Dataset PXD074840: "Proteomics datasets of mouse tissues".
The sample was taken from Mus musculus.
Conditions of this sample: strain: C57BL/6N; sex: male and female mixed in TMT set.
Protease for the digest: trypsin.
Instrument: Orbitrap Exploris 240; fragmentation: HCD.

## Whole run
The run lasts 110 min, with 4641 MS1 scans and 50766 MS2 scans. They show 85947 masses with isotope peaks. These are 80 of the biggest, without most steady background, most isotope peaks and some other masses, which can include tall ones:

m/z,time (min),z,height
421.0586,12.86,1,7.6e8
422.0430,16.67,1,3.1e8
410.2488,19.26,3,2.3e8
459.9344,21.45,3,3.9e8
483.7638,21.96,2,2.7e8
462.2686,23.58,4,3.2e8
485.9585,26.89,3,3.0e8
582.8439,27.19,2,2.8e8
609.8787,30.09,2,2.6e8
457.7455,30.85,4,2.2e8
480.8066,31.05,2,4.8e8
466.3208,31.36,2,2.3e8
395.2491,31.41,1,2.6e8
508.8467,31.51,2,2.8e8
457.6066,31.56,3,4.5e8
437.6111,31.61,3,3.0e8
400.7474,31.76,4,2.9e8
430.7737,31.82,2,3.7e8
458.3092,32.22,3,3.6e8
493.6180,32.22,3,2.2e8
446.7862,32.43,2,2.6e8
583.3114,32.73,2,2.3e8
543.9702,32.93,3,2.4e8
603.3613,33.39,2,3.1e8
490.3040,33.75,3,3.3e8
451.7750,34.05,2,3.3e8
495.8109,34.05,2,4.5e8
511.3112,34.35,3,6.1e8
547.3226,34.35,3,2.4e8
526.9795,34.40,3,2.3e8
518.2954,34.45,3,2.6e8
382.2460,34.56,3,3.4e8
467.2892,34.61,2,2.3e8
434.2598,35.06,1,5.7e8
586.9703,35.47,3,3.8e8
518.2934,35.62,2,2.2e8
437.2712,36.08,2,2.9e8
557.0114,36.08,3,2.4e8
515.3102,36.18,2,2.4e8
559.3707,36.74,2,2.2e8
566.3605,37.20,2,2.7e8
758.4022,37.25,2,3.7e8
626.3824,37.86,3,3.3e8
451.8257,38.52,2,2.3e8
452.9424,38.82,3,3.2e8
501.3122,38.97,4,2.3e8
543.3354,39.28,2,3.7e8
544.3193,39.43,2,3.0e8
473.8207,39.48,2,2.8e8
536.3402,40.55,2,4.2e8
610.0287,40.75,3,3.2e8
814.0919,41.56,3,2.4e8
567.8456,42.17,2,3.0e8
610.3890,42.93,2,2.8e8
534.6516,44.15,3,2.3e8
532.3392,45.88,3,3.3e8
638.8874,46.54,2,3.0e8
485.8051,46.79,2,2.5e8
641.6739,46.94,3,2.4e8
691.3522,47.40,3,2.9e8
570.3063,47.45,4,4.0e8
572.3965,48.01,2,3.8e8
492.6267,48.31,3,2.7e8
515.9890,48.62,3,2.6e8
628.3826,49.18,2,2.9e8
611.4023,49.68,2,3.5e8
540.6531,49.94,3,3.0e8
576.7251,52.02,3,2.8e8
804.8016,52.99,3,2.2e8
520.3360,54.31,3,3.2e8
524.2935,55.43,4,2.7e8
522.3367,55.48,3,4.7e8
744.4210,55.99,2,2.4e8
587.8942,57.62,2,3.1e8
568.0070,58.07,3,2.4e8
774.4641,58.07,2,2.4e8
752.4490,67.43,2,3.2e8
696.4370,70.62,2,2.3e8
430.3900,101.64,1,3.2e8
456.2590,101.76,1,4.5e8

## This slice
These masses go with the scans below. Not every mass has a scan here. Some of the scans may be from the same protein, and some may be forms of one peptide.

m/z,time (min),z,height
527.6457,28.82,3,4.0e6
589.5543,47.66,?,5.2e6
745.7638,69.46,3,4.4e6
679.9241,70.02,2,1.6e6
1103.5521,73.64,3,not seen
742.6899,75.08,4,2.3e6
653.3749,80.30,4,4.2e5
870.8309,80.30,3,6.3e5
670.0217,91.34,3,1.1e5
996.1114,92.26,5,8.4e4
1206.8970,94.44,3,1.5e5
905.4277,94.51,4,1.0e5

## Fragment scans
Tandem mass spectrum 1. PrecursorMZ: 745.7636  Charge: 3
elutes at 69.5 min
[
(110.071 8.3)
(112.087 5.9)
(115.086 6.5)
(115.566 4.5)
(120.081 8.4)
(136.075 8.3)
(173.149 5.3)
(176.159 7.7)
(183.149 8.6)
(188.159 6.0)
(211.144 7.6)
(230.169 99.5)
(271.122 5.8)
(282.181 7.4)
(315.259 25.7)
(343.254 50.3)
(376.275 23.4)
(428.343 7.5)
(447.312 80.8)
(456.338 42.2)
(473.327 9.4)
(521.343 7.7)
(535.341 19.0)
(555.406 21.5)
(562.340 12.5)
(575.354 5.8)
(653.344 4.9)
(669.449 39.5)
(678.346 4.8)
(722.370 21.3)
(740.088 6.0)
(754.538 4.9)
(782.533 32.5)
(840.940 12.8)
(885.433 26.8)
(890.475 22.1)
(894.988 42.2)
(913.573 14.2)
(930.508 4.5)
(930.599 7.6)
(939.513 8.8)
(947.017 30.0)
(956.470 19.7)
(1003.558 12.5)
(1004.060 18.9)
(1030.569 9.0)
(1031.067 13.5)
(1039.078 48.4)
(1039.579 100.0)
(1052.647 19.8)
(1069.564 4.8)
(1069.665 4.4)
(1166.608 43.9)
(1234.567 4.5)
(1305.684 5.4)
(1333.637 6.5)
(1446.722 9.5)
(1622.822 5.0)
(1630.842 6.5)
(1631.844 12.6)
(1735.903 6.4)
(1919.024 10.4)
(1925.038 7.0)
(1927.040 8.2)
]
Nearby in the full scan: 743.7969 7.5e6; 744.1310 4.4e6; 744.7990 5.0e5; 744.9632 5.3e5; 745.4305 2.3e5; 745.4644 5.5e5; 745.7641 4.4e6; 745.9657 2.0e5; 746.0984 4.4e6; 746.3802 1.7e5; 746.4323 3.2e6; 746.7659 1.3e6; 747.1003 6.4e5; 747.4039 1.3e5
Peak annotations: 230.169 -> cleaved tag | 447.312 -> y2 | 343.254 -> b1 | 1166.608 -> y8 | 456.338 -> b2 | 894.988 -> b13^2 | 669.449 -> b4 | 782.533 -> b5 | 947.017 -> y14^2 | 885.433 -> y5 | 315.259 -> a1 | 376.275 -> y1 | 890.475 -> y13^2 | 555.406 -> b3 | 722.370 -> y4 | 1052.647 -> b7-17 | 956.470 -> y6 | 535.341 -> b7^2 | 913.573 -> b6 | 840.940 -> y12^2 | 562.340 -> y3 | 183.149 -> internal PL-28 | 136.075 -> imm Y | 211.144 -> internal PL | 428.343 -> a2 | 282.181 -> internal PLA | 740.088 -> precursor-17^3 | 112.087 -> imm R-17 | 575.354 -> b8-17^2 | 1305.684 -> y9-17 | 653.344 -> y9-17^2 | 754.538 -> a5 | 1069.564 -> y7 | 930.508 -> b14^2 | 1069.665 -> b7
Top hit: (tmt)-LIVNLMRPLAYC(cam)DAK(tmt) [high]
From: Annexin A6 (Anxa6, P14824)

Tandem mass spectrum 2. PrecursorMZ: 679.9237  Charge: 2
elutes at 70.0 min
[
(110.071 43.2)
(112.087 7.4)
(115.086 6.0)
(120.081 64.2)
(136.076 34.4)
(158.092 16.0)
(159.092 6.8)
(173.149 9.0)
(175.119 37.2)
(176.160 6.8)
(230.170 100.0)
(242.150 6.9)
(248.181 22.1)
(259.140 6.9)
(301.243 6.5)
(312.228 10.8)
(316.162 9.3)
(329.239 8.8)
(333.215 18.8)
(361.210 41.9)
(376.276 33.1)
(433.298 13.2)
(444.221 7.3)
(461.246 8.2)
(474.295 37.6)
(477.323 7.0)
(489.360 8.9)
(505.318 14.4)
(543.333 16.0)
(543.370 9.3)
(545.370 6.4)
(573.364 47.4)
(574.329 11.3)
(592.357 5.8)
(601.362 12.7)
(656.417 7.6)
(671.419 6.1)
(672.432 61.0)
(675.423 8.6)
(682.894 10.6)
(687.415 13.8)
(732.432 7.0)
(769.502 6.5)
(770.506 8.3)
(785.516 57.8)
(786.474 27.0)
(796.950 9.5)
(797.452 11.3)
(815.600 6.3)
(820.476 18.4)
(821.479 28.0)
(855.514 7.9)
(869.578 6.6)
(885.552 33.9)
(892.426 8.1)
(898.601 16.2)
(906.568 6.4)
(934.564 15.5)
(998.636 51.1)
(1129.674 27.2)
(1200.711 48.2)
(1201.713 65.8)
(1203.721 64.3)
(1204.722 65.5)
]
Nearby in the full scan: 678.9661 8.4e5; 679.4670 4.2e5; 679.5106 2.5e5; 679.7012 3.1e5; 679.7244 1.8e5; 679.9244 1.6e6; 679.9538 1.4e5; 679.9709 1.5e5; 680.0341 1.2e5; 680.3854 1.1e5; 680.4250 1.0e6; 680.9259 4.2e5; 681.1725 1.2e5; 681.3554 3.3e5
Peak annotations: 230.170 -> cleaved tag | 672.432 -> b4 | 785.516 -> b5 | 998.636 -> y9 | 573.364 -> b3 | 361.210 -> b1 | 474.295 -> b2 | 175.119 -> y1 | 885.552 -> y8 | 333.215 -> a1 | 898.601 -> b6 | 158.092 -> y1-17 | 687.415 -> y6 | 574.329 -> y5 | 312.228 -> internal LVV | 316.162 -> y3-17 | 461.246 -> y4 | 112.087 -> imm R-17 | 444.221 -> y4-17 | 259.140 -> y2-17 | 545.370 -> a3
Top hit: (tmt)-MLVVLLQGTR [high]
From: Annexin A6 (Anxa6, P14824)

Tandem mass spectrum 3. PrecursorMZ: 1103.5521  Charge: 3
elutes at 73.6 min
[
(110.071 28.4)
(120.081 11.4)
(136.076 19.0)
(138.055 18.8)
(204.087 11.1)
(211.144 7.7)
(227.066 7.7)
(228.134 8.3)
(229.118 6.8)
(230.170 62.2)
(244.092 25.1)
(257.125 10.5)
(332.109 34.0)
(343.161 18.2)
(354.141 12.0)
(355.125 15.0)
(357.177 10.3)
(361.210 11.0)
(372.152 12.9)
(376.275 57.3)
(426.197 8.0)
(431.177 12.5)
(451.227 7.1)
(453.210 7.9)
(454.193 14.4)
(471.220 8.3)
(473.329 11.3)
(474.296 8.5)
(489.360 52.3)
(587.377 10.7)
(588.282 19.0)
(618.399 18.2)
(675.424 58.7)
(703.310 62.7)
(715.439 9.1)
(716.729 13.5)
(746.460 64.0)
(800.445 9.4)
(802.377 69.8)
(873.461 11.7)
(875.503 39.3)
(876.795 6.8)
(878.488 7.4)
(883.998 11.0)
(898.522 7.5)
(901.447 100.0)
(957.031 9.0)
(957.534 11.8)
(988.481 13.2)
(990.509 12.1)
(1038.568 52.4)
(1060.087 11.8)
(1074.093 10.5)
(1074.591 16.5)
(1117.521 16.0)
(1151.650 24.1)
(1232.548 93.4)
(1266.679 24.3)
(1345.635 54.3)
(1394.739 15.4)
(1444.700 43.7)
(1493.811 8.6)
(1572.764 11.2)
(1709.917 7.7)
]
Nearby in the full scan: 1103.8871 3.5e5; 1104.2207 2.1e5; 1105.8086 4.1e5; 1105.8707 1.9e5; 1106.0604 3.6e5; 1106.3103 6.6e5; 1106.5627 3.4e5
Peak annotations: 901.447 -> b6 | 1232.548 -> b9 | 802.377 -> b5 | 746.460 -> y5 | 703.310 -> b4 | 230.170 -> cleaved tag | 675.424 -> y4 | 376.275 -> y1 | 1345.635 -> b10 | 1038.568 -> y7 | 489.360 -> y2 | 1444.700 -> b11 | 875.503 -> y6 | 332.109 -> internal SED | 244.092 -> internal QD | 1266.679 -> y9 | 1151.650 -> y8 | 588.282 -> b3 | 136.076 -> imm Y | 618.399 -> y3 | 343.161 -> internal QDV | 1117.521 -> b8 | 1394.739 -> y10 | 988.481 -> b7 | 372.152 -> internal QQD | 431.177 -> internal VSED | 1572.764 -> b12 | 257.125 -> internal QQ | 357.177 -> internal QDL | 1493.811 -> y11 | 471.220 -> internal VQQD | 228.134 -> internal VQ | 229.118 -> internal DL
Top hit: (tmt)-ENDDVVSEDLVQQDVQDLYEAGELK(tmt) [high]
From: Annexin A6 (Anxa6, P14824)

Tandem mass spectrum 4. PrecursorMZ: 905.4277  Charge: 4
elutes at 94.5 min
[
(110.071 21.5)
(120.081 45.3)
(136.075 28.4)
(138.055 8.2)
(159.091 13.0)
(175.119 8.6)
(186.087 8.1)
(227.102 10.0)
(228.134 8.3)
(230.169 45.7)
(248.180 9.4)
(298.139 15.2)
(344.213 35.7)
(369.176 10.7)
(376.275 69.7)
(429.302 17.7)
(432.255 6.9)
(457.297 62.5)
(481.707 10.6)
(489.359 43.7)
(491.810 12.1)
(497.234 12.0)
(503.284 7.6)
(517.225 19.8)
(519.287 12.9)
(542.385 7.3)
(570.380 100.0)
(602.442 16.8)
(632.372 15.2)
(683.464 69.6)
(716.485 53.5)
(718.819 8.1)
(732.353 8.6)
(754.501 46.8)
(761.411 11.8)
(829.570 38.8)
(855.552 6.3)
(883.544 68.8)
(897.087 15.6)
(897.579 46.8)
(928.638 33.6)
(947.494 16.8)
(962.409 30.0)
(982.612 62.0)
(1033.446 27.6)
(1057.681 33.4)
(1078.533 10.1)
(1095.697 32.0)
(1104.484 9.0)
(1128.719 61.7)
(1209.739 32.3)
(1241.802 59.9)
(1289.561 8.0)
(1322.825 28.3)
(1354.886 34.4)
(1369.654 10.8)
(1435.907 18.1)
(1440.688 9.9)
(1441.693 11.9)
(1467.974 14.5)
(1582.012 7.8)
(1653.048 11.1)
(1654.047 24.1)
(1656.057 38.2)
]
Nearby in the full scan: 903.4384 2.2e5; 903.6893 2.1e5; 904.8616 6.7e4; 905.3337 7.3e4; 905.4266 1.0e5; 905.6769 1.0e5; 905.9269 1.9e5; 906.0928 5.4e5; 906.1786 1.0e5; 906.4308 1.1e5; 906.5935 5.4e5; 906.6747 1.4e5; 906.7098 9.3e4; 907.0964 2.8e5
Peak annotations: 230.169 -> cleaved tag | 120.081 -> imm F | 962.409 -> b7 | 136.075 -> imm Y | 1033.446 -> b8 | 947.494 -> y8 | 632.372 -> y6 | 159.091 -> imm W | 519.287 -> y5 | 1441.693 -> y12 M+1 | 761.411 -> y7 | 1369.654 -> y11 | 1078.533 -> y9 | 1440.688 -> y12 | 1104.484 -> b9 | 175.119 -> y1 | 732.353 -> b5 | 1289.561 -> b11 | 503.284 -> b2 | 432.255 -> y4
Top hit: (tmt)-LC(cam)GGDDDAAGQFFPEAAQVAYQMWELSAVSR [high]
From: Annexin A6 (Anxa6, P14824)
Probable second peptide in the scan: (tmt)-NLLLAEVINIIK(tmt) (2+), giving 376.275 -> y1 | 457.297 -> b2 | 489.359 -> y2 | 570.380 -> b3 | 602.442 -> y3 | 683.464 -> b4 | 716.485 -> y4 | 754.501 -> b5 | 829.570 -> y5 | 883.544 -> b6 | 928.638 -> y6 | 982.612 -> b7 | 1057.681 -> y7 | 1095.697 -> b8 | 1128.719 -> y8 | 1209.739 -> b9 | 1241.802 -> y9 | 1322.825 -> b10 | 1354.886 -> y10 | 1435.907 -> b11 | 1467.974 -> y11

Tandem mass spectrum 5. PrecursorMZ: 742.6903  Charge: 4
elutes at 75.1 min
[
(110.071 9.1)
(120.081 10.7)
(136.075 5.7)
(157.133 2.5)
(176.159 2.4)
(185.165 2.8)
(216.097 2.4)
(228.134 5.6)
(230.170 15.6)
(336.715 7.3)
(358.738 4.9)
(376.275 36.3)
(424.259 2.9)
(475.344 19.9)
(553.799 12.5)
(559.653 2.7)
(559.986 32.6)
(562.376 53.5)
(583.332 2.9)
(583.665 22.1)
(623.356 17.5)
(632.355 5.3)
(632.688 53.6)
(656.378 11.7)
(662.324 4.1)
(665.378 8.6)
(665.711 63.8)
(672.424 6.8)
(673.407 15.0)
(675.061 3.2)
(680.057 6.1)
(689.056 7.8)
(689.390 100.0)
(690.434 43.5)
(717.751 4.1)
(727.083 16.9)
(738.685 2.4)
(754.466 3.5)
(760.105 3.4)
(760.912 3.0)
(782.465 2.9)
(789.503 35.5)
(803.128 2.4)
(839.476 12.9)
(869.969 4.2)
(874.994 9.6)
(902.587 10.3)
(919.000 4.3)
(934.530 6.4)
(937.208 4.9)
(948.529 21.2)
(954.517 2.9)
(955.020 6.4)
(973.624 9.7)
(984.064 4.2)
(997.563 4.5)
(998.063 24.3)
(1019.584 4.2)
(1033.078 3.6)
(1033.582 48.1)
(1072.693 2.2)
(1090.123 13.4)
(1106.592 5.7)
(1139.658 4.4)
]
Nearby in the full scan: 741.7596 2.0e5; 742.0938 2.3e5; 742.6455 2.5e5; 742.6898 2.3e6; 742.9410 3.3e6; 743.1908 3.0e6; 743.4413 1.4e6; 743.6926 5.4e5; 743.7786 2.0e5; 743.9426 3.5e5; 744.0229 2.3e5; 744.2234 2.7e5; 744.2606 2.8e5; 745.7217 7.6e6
Peak annotations: 689.390 -> b13^3 | 665.711 -> b12^3 | 632.688 -> b11^3 | 562.376 -> y3 | 1033.582 -> b13^2 | 690.434 -> y4 | 376.275 -> y1 | 789.503 -> y5 | 559.986 -> b9^3 | 998.063 -> b12^2 | 583.665 -> b10^3 | 948.529 -> b11^2 | 475.344 -> y2 | 727.083 -> b14^3 | 230.170 -> cleaved tag | 673.407 -> y4-17 | 1090.123 -> b14^2 | 839.476 -> b9^2 | 553.799 -> b6^2 | 120.081 -> imm F | 902.587 -> y6 | 973.624 -> y7 | 874.994 -> b10^2 | 336.715 -> y4-18^2 | 672.424 -> y4-18 | 1106.592 -> b6 | 228.134 -> internal VQ | 358.738 -> b2^2 | 1139.658 -> b15^2 | 760.105 -> b15^3 | 424.259 -> b3^2 | 216.097 -> internal QS | 1072.693 -> y8
Top hit: (tmt)-K(tmt)EMSGDVK(tmt)DAFVAIVQSVK(tmt) [high]
From: Annexin A6 (Anxa6, P14824)

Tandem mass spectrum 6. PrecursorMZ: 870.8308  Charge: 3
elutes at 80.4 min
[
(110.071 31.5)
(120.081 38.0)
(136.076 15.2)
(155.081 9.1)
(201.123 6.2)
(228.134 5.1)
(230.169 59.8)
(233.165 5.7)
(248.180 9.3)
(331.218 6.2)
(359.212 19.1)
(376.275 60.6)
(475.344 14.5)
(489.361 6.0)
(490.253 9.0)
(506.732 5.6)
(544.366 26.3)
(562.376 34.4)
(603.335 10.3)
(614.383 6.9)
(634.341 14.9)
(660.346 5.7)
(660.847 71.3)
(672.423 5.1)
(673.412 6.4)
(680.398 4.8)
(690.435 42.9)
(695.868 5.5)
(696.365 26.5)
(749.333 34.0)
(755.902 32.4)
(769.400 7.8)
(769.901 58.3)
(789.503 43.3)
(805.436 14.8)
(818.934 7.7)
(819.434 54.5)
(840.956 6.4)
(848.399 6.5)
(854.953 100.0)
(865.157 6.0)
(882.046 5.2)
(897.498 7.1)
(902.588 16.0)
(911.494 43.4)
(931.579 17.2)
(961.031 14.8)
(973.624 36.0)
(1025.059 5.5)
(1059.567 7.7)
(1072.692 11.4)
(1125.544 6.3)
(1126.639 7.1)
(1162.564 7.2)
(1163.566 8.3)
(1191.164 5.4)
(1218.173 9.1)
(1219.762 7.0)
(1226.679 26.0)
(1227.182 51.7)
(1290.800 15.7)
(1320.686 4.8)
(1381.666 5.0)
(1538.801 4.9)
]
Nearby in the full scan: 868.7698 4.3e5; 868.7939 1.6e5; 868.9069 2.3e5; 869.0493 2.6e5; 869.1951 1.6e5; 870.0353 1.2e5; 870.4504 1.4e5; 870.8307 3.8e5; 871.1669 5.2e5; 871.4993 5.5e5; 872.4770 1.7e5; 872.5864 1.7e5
Relative to scan 5, this peptide measures about 357.26 Da lighter. The peaks in common include scan 5's y1, y2, y3, y4, y5, y6, y7 and y8. Shifted by that mass, divided by the ion's charge: scan 5's b6 to 749.333 (b5 here), b9^2 to 660.847 (b8^2 here), b10^2 to 696.365 (b9^2 here), b11^2 to 769.901 (b10^2 here), b12^2 to 819.434 (b11^2 here).
Peak annotations: 854.953 -> b12^2 | 660.847 -> b8^2 | 376.275 -> y1 | 230.169 -> cleaved tag | 769.901 -> b10^2 | 819.434 -> b11^2 | 911.494 -> b13^2 | 789.503 -> y5 | 690.435 -> y4 | 120.081 -> imm F | 973.624 -> y7 | 562.376 -> y3 | 749.333 -> b5 | 696.365 -> b9^2 | 544.366 -> y3-18 | 359.212 -> b1 | 931.579 -> y13^2 | 902.588 -> y6 | 1290.800 -> y10 | 961.031 -> b14^2 | 475.344 -> y2 | 1072.692 -> y8 | 603.335 -> b7^2 | 490.253 -> b2 | 1059.567 -> b16-18^2 | 1126.639 -> y17^2 | 1219.762 -> y9 | 848.399 -> b6 | 673.412 -> y4-17 | 331.218 -> a1 | 865.157 -> precursor-17^3 | 1025.059 -> b15^2 | 882.046 -> y12^2 | 228.134 -> internal VQ | 672.423 -> y4-18 | 1538.801 -> b10 | 1320.686 -> b8
Top hit: (tmt)-EMSGDVK(tmt)DAFVAIVQSVK(tmt) [high]
From: Annexin A6 (Anxa6, P14824)

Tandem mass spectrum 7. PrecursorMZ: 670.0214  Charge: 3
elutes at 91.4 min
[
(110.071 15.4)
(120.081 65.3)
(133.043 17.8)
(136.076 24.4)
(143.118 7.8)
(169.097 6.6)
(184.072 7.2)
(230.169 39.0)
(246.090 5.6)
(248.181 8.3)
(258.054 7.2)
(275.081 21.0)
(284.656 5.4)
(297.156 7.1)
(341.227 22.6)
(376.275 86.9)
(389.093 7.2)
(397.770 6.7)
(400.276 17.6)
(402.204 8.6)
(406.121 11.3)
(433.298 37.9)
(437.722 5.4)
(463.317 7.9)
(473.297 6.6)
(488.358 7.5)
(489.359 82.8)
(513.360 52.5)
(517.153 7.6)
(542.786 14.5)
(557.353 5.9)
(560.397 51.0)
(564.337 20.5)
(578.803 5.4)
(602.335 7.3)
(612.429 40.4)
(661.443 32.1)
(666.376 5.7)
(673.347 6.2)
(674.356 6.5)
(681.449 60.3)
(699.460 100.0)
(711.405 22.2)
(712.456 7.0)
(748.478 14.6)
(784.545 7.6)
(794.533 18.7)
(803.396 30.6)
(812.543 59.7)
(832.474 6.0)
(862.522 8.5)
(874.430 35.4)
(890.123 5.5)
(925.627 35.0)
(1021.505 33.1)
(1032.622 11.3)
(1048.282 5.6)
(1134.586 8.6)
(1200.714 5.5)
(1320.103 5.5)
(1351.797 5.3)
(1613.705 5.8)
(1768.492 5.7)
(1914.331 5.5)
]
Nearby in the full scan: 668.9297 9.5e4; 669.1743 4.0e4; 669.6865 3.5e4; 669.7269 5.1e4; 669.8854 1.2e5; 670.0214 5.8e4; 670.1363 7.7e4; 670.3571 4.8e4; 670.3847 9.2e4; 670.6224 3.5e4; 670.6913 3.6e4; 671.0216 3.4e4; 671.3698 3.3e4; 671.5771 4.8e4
Peak annotations: 376.275 -> y1 | 120.081 -> imm F | 230.169 -> cleaved tag | 433.298 -> y2 | 874.430 -> b6 | 1021.505 -> b7 | 803.396 -> b5 | 136.076 -> imm Y | 711.405 -> y4 | 564.337 -> y3 | 1134.586 -> b8 | 674.356 -> b4
Top hit: (tmt)-SDLEEAFLYFMGK(tmt) [high]
From: ADP-dependent glucokinase (Adpgk, Q8VDL4)

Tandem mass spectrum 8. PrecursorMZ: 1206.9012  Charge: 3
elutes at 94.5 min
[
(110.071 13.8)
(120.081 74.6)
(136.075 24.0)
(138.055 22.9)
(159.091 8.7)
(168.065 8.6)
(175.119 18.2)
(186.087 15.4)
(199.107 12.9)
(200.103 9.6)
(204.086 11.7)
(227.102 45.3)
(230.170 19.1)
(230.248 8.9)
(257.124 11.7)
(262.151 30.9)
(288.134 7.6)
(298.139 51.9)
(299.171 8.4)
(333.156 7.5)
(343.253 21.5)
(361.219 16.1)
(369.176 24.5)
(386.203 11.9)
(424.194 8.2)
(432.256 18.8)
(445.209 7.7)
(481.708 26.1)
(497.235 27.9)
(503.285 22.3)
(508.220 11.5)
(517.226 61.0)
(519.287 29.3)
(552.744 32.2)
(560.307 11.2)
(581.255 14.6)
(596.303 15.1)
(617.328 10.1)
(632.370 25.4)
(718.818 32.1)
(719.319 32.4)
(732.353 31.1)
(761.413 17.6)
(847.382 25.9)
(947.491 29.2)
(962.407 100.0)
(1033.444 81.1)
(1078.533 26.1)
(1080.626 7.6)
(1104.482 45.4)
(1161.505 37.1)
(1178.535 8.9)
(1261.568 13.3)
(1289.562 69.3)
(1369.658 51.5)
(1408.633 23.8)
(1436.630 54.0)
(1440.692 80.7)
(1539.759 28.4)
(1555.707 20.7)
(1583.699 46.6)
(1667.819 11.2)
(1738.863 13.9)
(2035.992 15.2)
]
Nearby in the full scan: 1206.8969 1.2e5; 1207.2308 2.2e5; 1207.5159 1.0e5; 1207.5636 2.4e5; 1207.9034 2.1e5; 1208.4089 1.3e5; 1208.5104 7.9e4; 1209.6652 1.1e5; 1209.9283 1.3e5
Same neutral mass as scan 4, at another charge and at about the same time. Shared peaks include scan 4's y4, y5, y6, y7, y8, y9, y11 and y12.
Peak annotations: 962.407 -> b7 | 1033.444 -> b8 | 1440.692 -> y12 | 120.081 -> imm F | 1289.562 -> b11 | 1436.630 -> b12 | 298.139 -> internal PEA | 1369.658 -> y11 | 1583.699 -> b13 | 1104.482 -> b9 | 227.102 -> internal PE | 1161.505 -> b10 | 732.353 -> b5 | 262.151 -> y2 | 519.287 -> y5 | 947.491 -> y8 | 1539.759 -> y13 | 497.235 -> internal PEAAQ | 1078.533 -> y9 | 847.382 -> b6 | 632.370 -> y6 | 369.176 -> internal PEAA | 136.075 -> imm Y | 1408.633 -> a12 | 503.285 -> b2 | 343.253 -> b1 | 1555.707 -> a13 | 230.170 -> cleaved tag | 432.256 -> y4 | 175.119 -> y1 | 761.413 -> y7 | 361.219 -> y3 | 186.087 -> internal GQ | 2035.992 -> y18 | 596.303 -> internal PEAAQV | 1738.863 -> y15 | 1261.568 -> a11 | 199.107 -> internal PE-28 | 257.124 -> internal AGQ | 1667.819 -> y14 | 560.307 -> b3 | 617.328 -> b4 | 200.103 -> internal AQ | 159.091 -> imm W | 299.171 -> internal AQV | 445.209 -> internal FPEA | 333.156 -> internal GQF
Top hit: (tmt)-LC(cam)GGDDDAAGQFFPEAAQVAYQMWELSAVSR [high]
From: Annexin A6 (Anxa6, P14824)

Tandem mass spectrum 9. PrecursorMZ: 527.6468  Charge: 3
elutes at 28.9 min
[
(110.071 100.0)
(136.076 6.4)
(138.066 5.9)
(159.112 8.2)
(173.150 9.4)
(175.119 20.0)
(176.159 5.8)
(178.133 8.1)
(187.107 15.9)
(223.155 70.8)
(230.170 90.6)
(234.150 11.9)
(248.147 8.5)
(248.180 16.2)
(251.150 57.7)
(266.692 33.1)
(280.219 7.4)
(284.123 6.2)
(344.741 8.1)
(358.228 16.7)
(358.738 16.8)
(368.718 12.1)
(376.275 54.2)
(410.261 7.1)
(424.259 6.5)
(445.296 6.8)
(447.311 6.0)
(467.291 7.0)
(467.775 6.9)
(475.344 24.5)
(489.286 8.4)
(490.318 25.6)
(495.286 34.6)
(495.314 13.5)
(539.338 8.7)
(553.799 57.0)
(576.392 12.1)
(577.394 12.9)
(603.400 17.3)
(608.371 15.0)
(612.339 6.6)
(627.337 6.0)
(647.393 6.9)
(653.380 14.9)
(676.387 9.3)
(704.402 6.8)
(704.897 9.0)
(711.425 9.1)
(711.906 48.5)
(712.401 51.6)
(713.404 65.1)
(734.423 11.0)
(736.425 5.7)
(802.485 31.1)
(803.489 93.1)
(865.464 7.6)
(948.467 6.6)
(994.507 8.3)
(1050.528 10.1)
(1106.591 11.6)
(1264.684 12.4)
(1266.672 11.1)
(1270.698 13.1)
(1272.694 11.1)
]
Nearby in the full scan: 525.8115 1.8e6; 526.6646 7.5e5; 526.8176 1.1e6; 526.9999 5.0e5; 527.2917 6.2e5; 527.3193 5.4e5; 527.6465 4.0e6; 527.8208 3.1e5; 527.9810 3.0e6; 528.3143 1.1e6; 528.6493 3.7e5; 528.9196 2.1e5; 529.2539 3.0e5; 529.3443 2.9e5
Compared with scan 5, this peptide measures about 1386.81 Da lighter. The peaks in common include that scan's b2^2, b3^2, b6, b6^2, y1 and y2.
Peak annotations: 230.170 -> cleaved tag | 553.799 -> b6^2 | 376.275 -> y1 | 475.344 -> y2 | 358.738 -> b2^2 | 1106.591 -> b6 | 734.423 -> y5 | 994.507 -> y7 | 865.464 -> y6 | 647.393 -> y4 | 467.775 -> b4^2 | 424.259 -> b3^2
Top hit: (tmt)-K(tmt)EMSGDVK(tmt) [high]
From: Annexin A6 (Anxa6, P14824)

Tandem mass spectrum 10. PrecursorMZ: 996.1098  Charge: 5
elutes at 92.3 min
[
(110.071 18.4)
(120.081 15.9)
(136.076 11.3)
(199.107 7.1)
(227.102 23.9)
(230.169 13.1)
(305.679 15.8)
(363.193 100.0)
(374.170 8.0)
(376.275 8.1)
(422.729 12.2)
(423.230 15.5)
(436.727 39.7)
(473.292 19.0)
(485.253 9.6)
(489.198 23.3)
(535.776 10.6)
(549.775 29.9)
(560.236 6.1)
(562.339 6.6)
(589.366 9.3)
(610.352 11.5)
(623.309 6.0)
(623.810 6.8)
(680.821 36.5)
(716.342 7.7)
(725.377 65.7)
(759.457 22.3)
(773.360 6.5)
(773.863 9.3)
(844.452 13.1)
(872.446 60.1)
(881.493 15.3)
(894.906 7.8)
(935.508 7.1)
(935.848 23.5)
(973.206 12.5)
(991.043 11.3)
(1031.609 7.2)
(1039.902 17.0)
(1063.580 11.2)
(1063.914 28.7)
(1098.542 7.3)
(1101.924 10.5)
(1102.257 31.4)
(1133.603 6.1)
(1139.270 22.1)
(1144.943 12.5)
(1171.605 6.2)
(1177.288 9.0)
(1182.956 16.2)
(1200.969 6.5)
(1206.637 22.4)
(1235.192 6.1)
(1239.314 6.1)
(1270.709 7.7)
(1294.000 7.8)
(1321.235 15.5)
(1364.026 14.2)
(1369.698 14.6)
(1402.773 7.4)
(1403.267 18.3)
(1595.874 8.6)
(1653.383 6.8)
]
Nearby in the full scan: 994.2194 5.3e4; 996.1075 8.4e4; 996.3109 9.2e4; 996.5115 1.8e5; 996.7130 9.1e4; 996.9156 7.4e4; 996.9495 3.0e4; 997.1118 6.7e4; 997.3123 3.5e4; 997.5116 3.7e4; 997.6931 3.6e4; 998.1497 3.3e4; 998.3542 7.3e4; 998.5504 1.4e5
Peak annotations: 725.377 -> b5 | 872.446 -> b6 | 436.727 -> b6^2 | 680.821 -> b10^2 | 1102.257 -> y26^3 M+1 | 549.775 -> b8^2 | 1063.914 -> y25^3 M+1 | 227.102 -> internal PE | 489.198 -> internal DFPE | 759.457 -> y11^2 | 473.292 -> b3 | 110.071 -> imm H | 1403.267 -> y21^2 M+1 | 1039.902 -> y24^3 | 120.081 -> imm F | 305.679 -> b4^2 | 1321.235 -> y20^2 | 230.169 -> cleaved tag | 844.452 -> a6 | 973.206 -> y22^3 | 610.352 -> b4 | 991.043 -> y16^2 | 136.076 -> imm Y | 1063.580 -> y25^3 | 1101.924 -> y26^3 | 485.253 -> b7^2 | 589.366 -> y5 | 773.863 -> b12^2 M+1 | 374.170 -> internal FPE | 894.906 -> b14^2 | 716.342 -> b11^2 | 1270.709 -> y19^2 | 1402.773 -> y21^2 | 1098.542 -> b8 | 1031.609 -> y9 | 199.107 -> internal PE-28 | 935.508 -> y21^3 | 623.810 -> b9^2 M+1 | 773.360 -> b12^2 | 1235.192 -> y18^2 | 560.236 -> internal PEFDA | 623.309 -> b9^2
Top hit: (tmt)-GSVHDFPEFDANQDAEALYTAMK(tmt)GFGSDK(tmt)ESILELITSR [high]
From: Annexin A6 (Anxa6, P14824)

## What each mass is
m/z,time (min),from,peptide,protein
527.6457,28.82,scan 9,(tmt)-K(tmt)EMSGDVK(tmt),Anxa6
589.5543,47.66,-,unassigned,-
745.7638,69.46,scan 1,(tmt)-LIVNLMRPLAYC(cam)DAK(tmt),Anxa6
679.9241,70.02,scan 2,(tmt)-MLVVLLQGTR,Anxa6
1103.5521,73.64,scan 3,(tmt)-ENDDVVSEDLVQQDVQDLYEAGELK(tmt),Anxa6
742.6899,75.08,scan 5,(tmt)-K(tmt)EMSGDVK(tmt)DAFVAIVQSVK(tmt),Anxa6
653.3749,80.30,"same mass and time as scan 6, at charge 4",(tmt)-EMSGDVK(tmt)DAFVAIVQSVK(tmt),Anxa6
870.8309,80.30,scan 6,(tmt)-EMSGDVK(tmt)DAFVAIVQSVK(tmt),Anxa6
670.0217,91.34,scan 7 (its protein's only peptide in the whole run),(tmt)-SDLEEAFLYFMGK(tmt),Adpgk (rests on one peptide)
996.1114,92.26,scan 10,(tmt)-GSVHDFPEFDANQDAEALYTAMK(tmt)GFGSDK(tmt)ESILELITSR,Anxa6
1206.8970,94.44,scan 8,(tmt)-LC(cam)GGDDDAAGQFFPEAAQVAYQMWELSAVSR,Anxa6
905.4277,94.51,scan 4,(tmt)-LC(cam)GGDDDAAGQFFPEAAQVAYQMWELSAVSR,Anxa6

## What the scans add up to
- Scans 1, 2, 3, 4, 5, 6, 8, 9 and 10: 8 peptides of Annexin A6 (Anxa6, P14824). These scans cover residues 12-50, 85-99, 157-191, 320-350 and 580-598 of its 673 residues.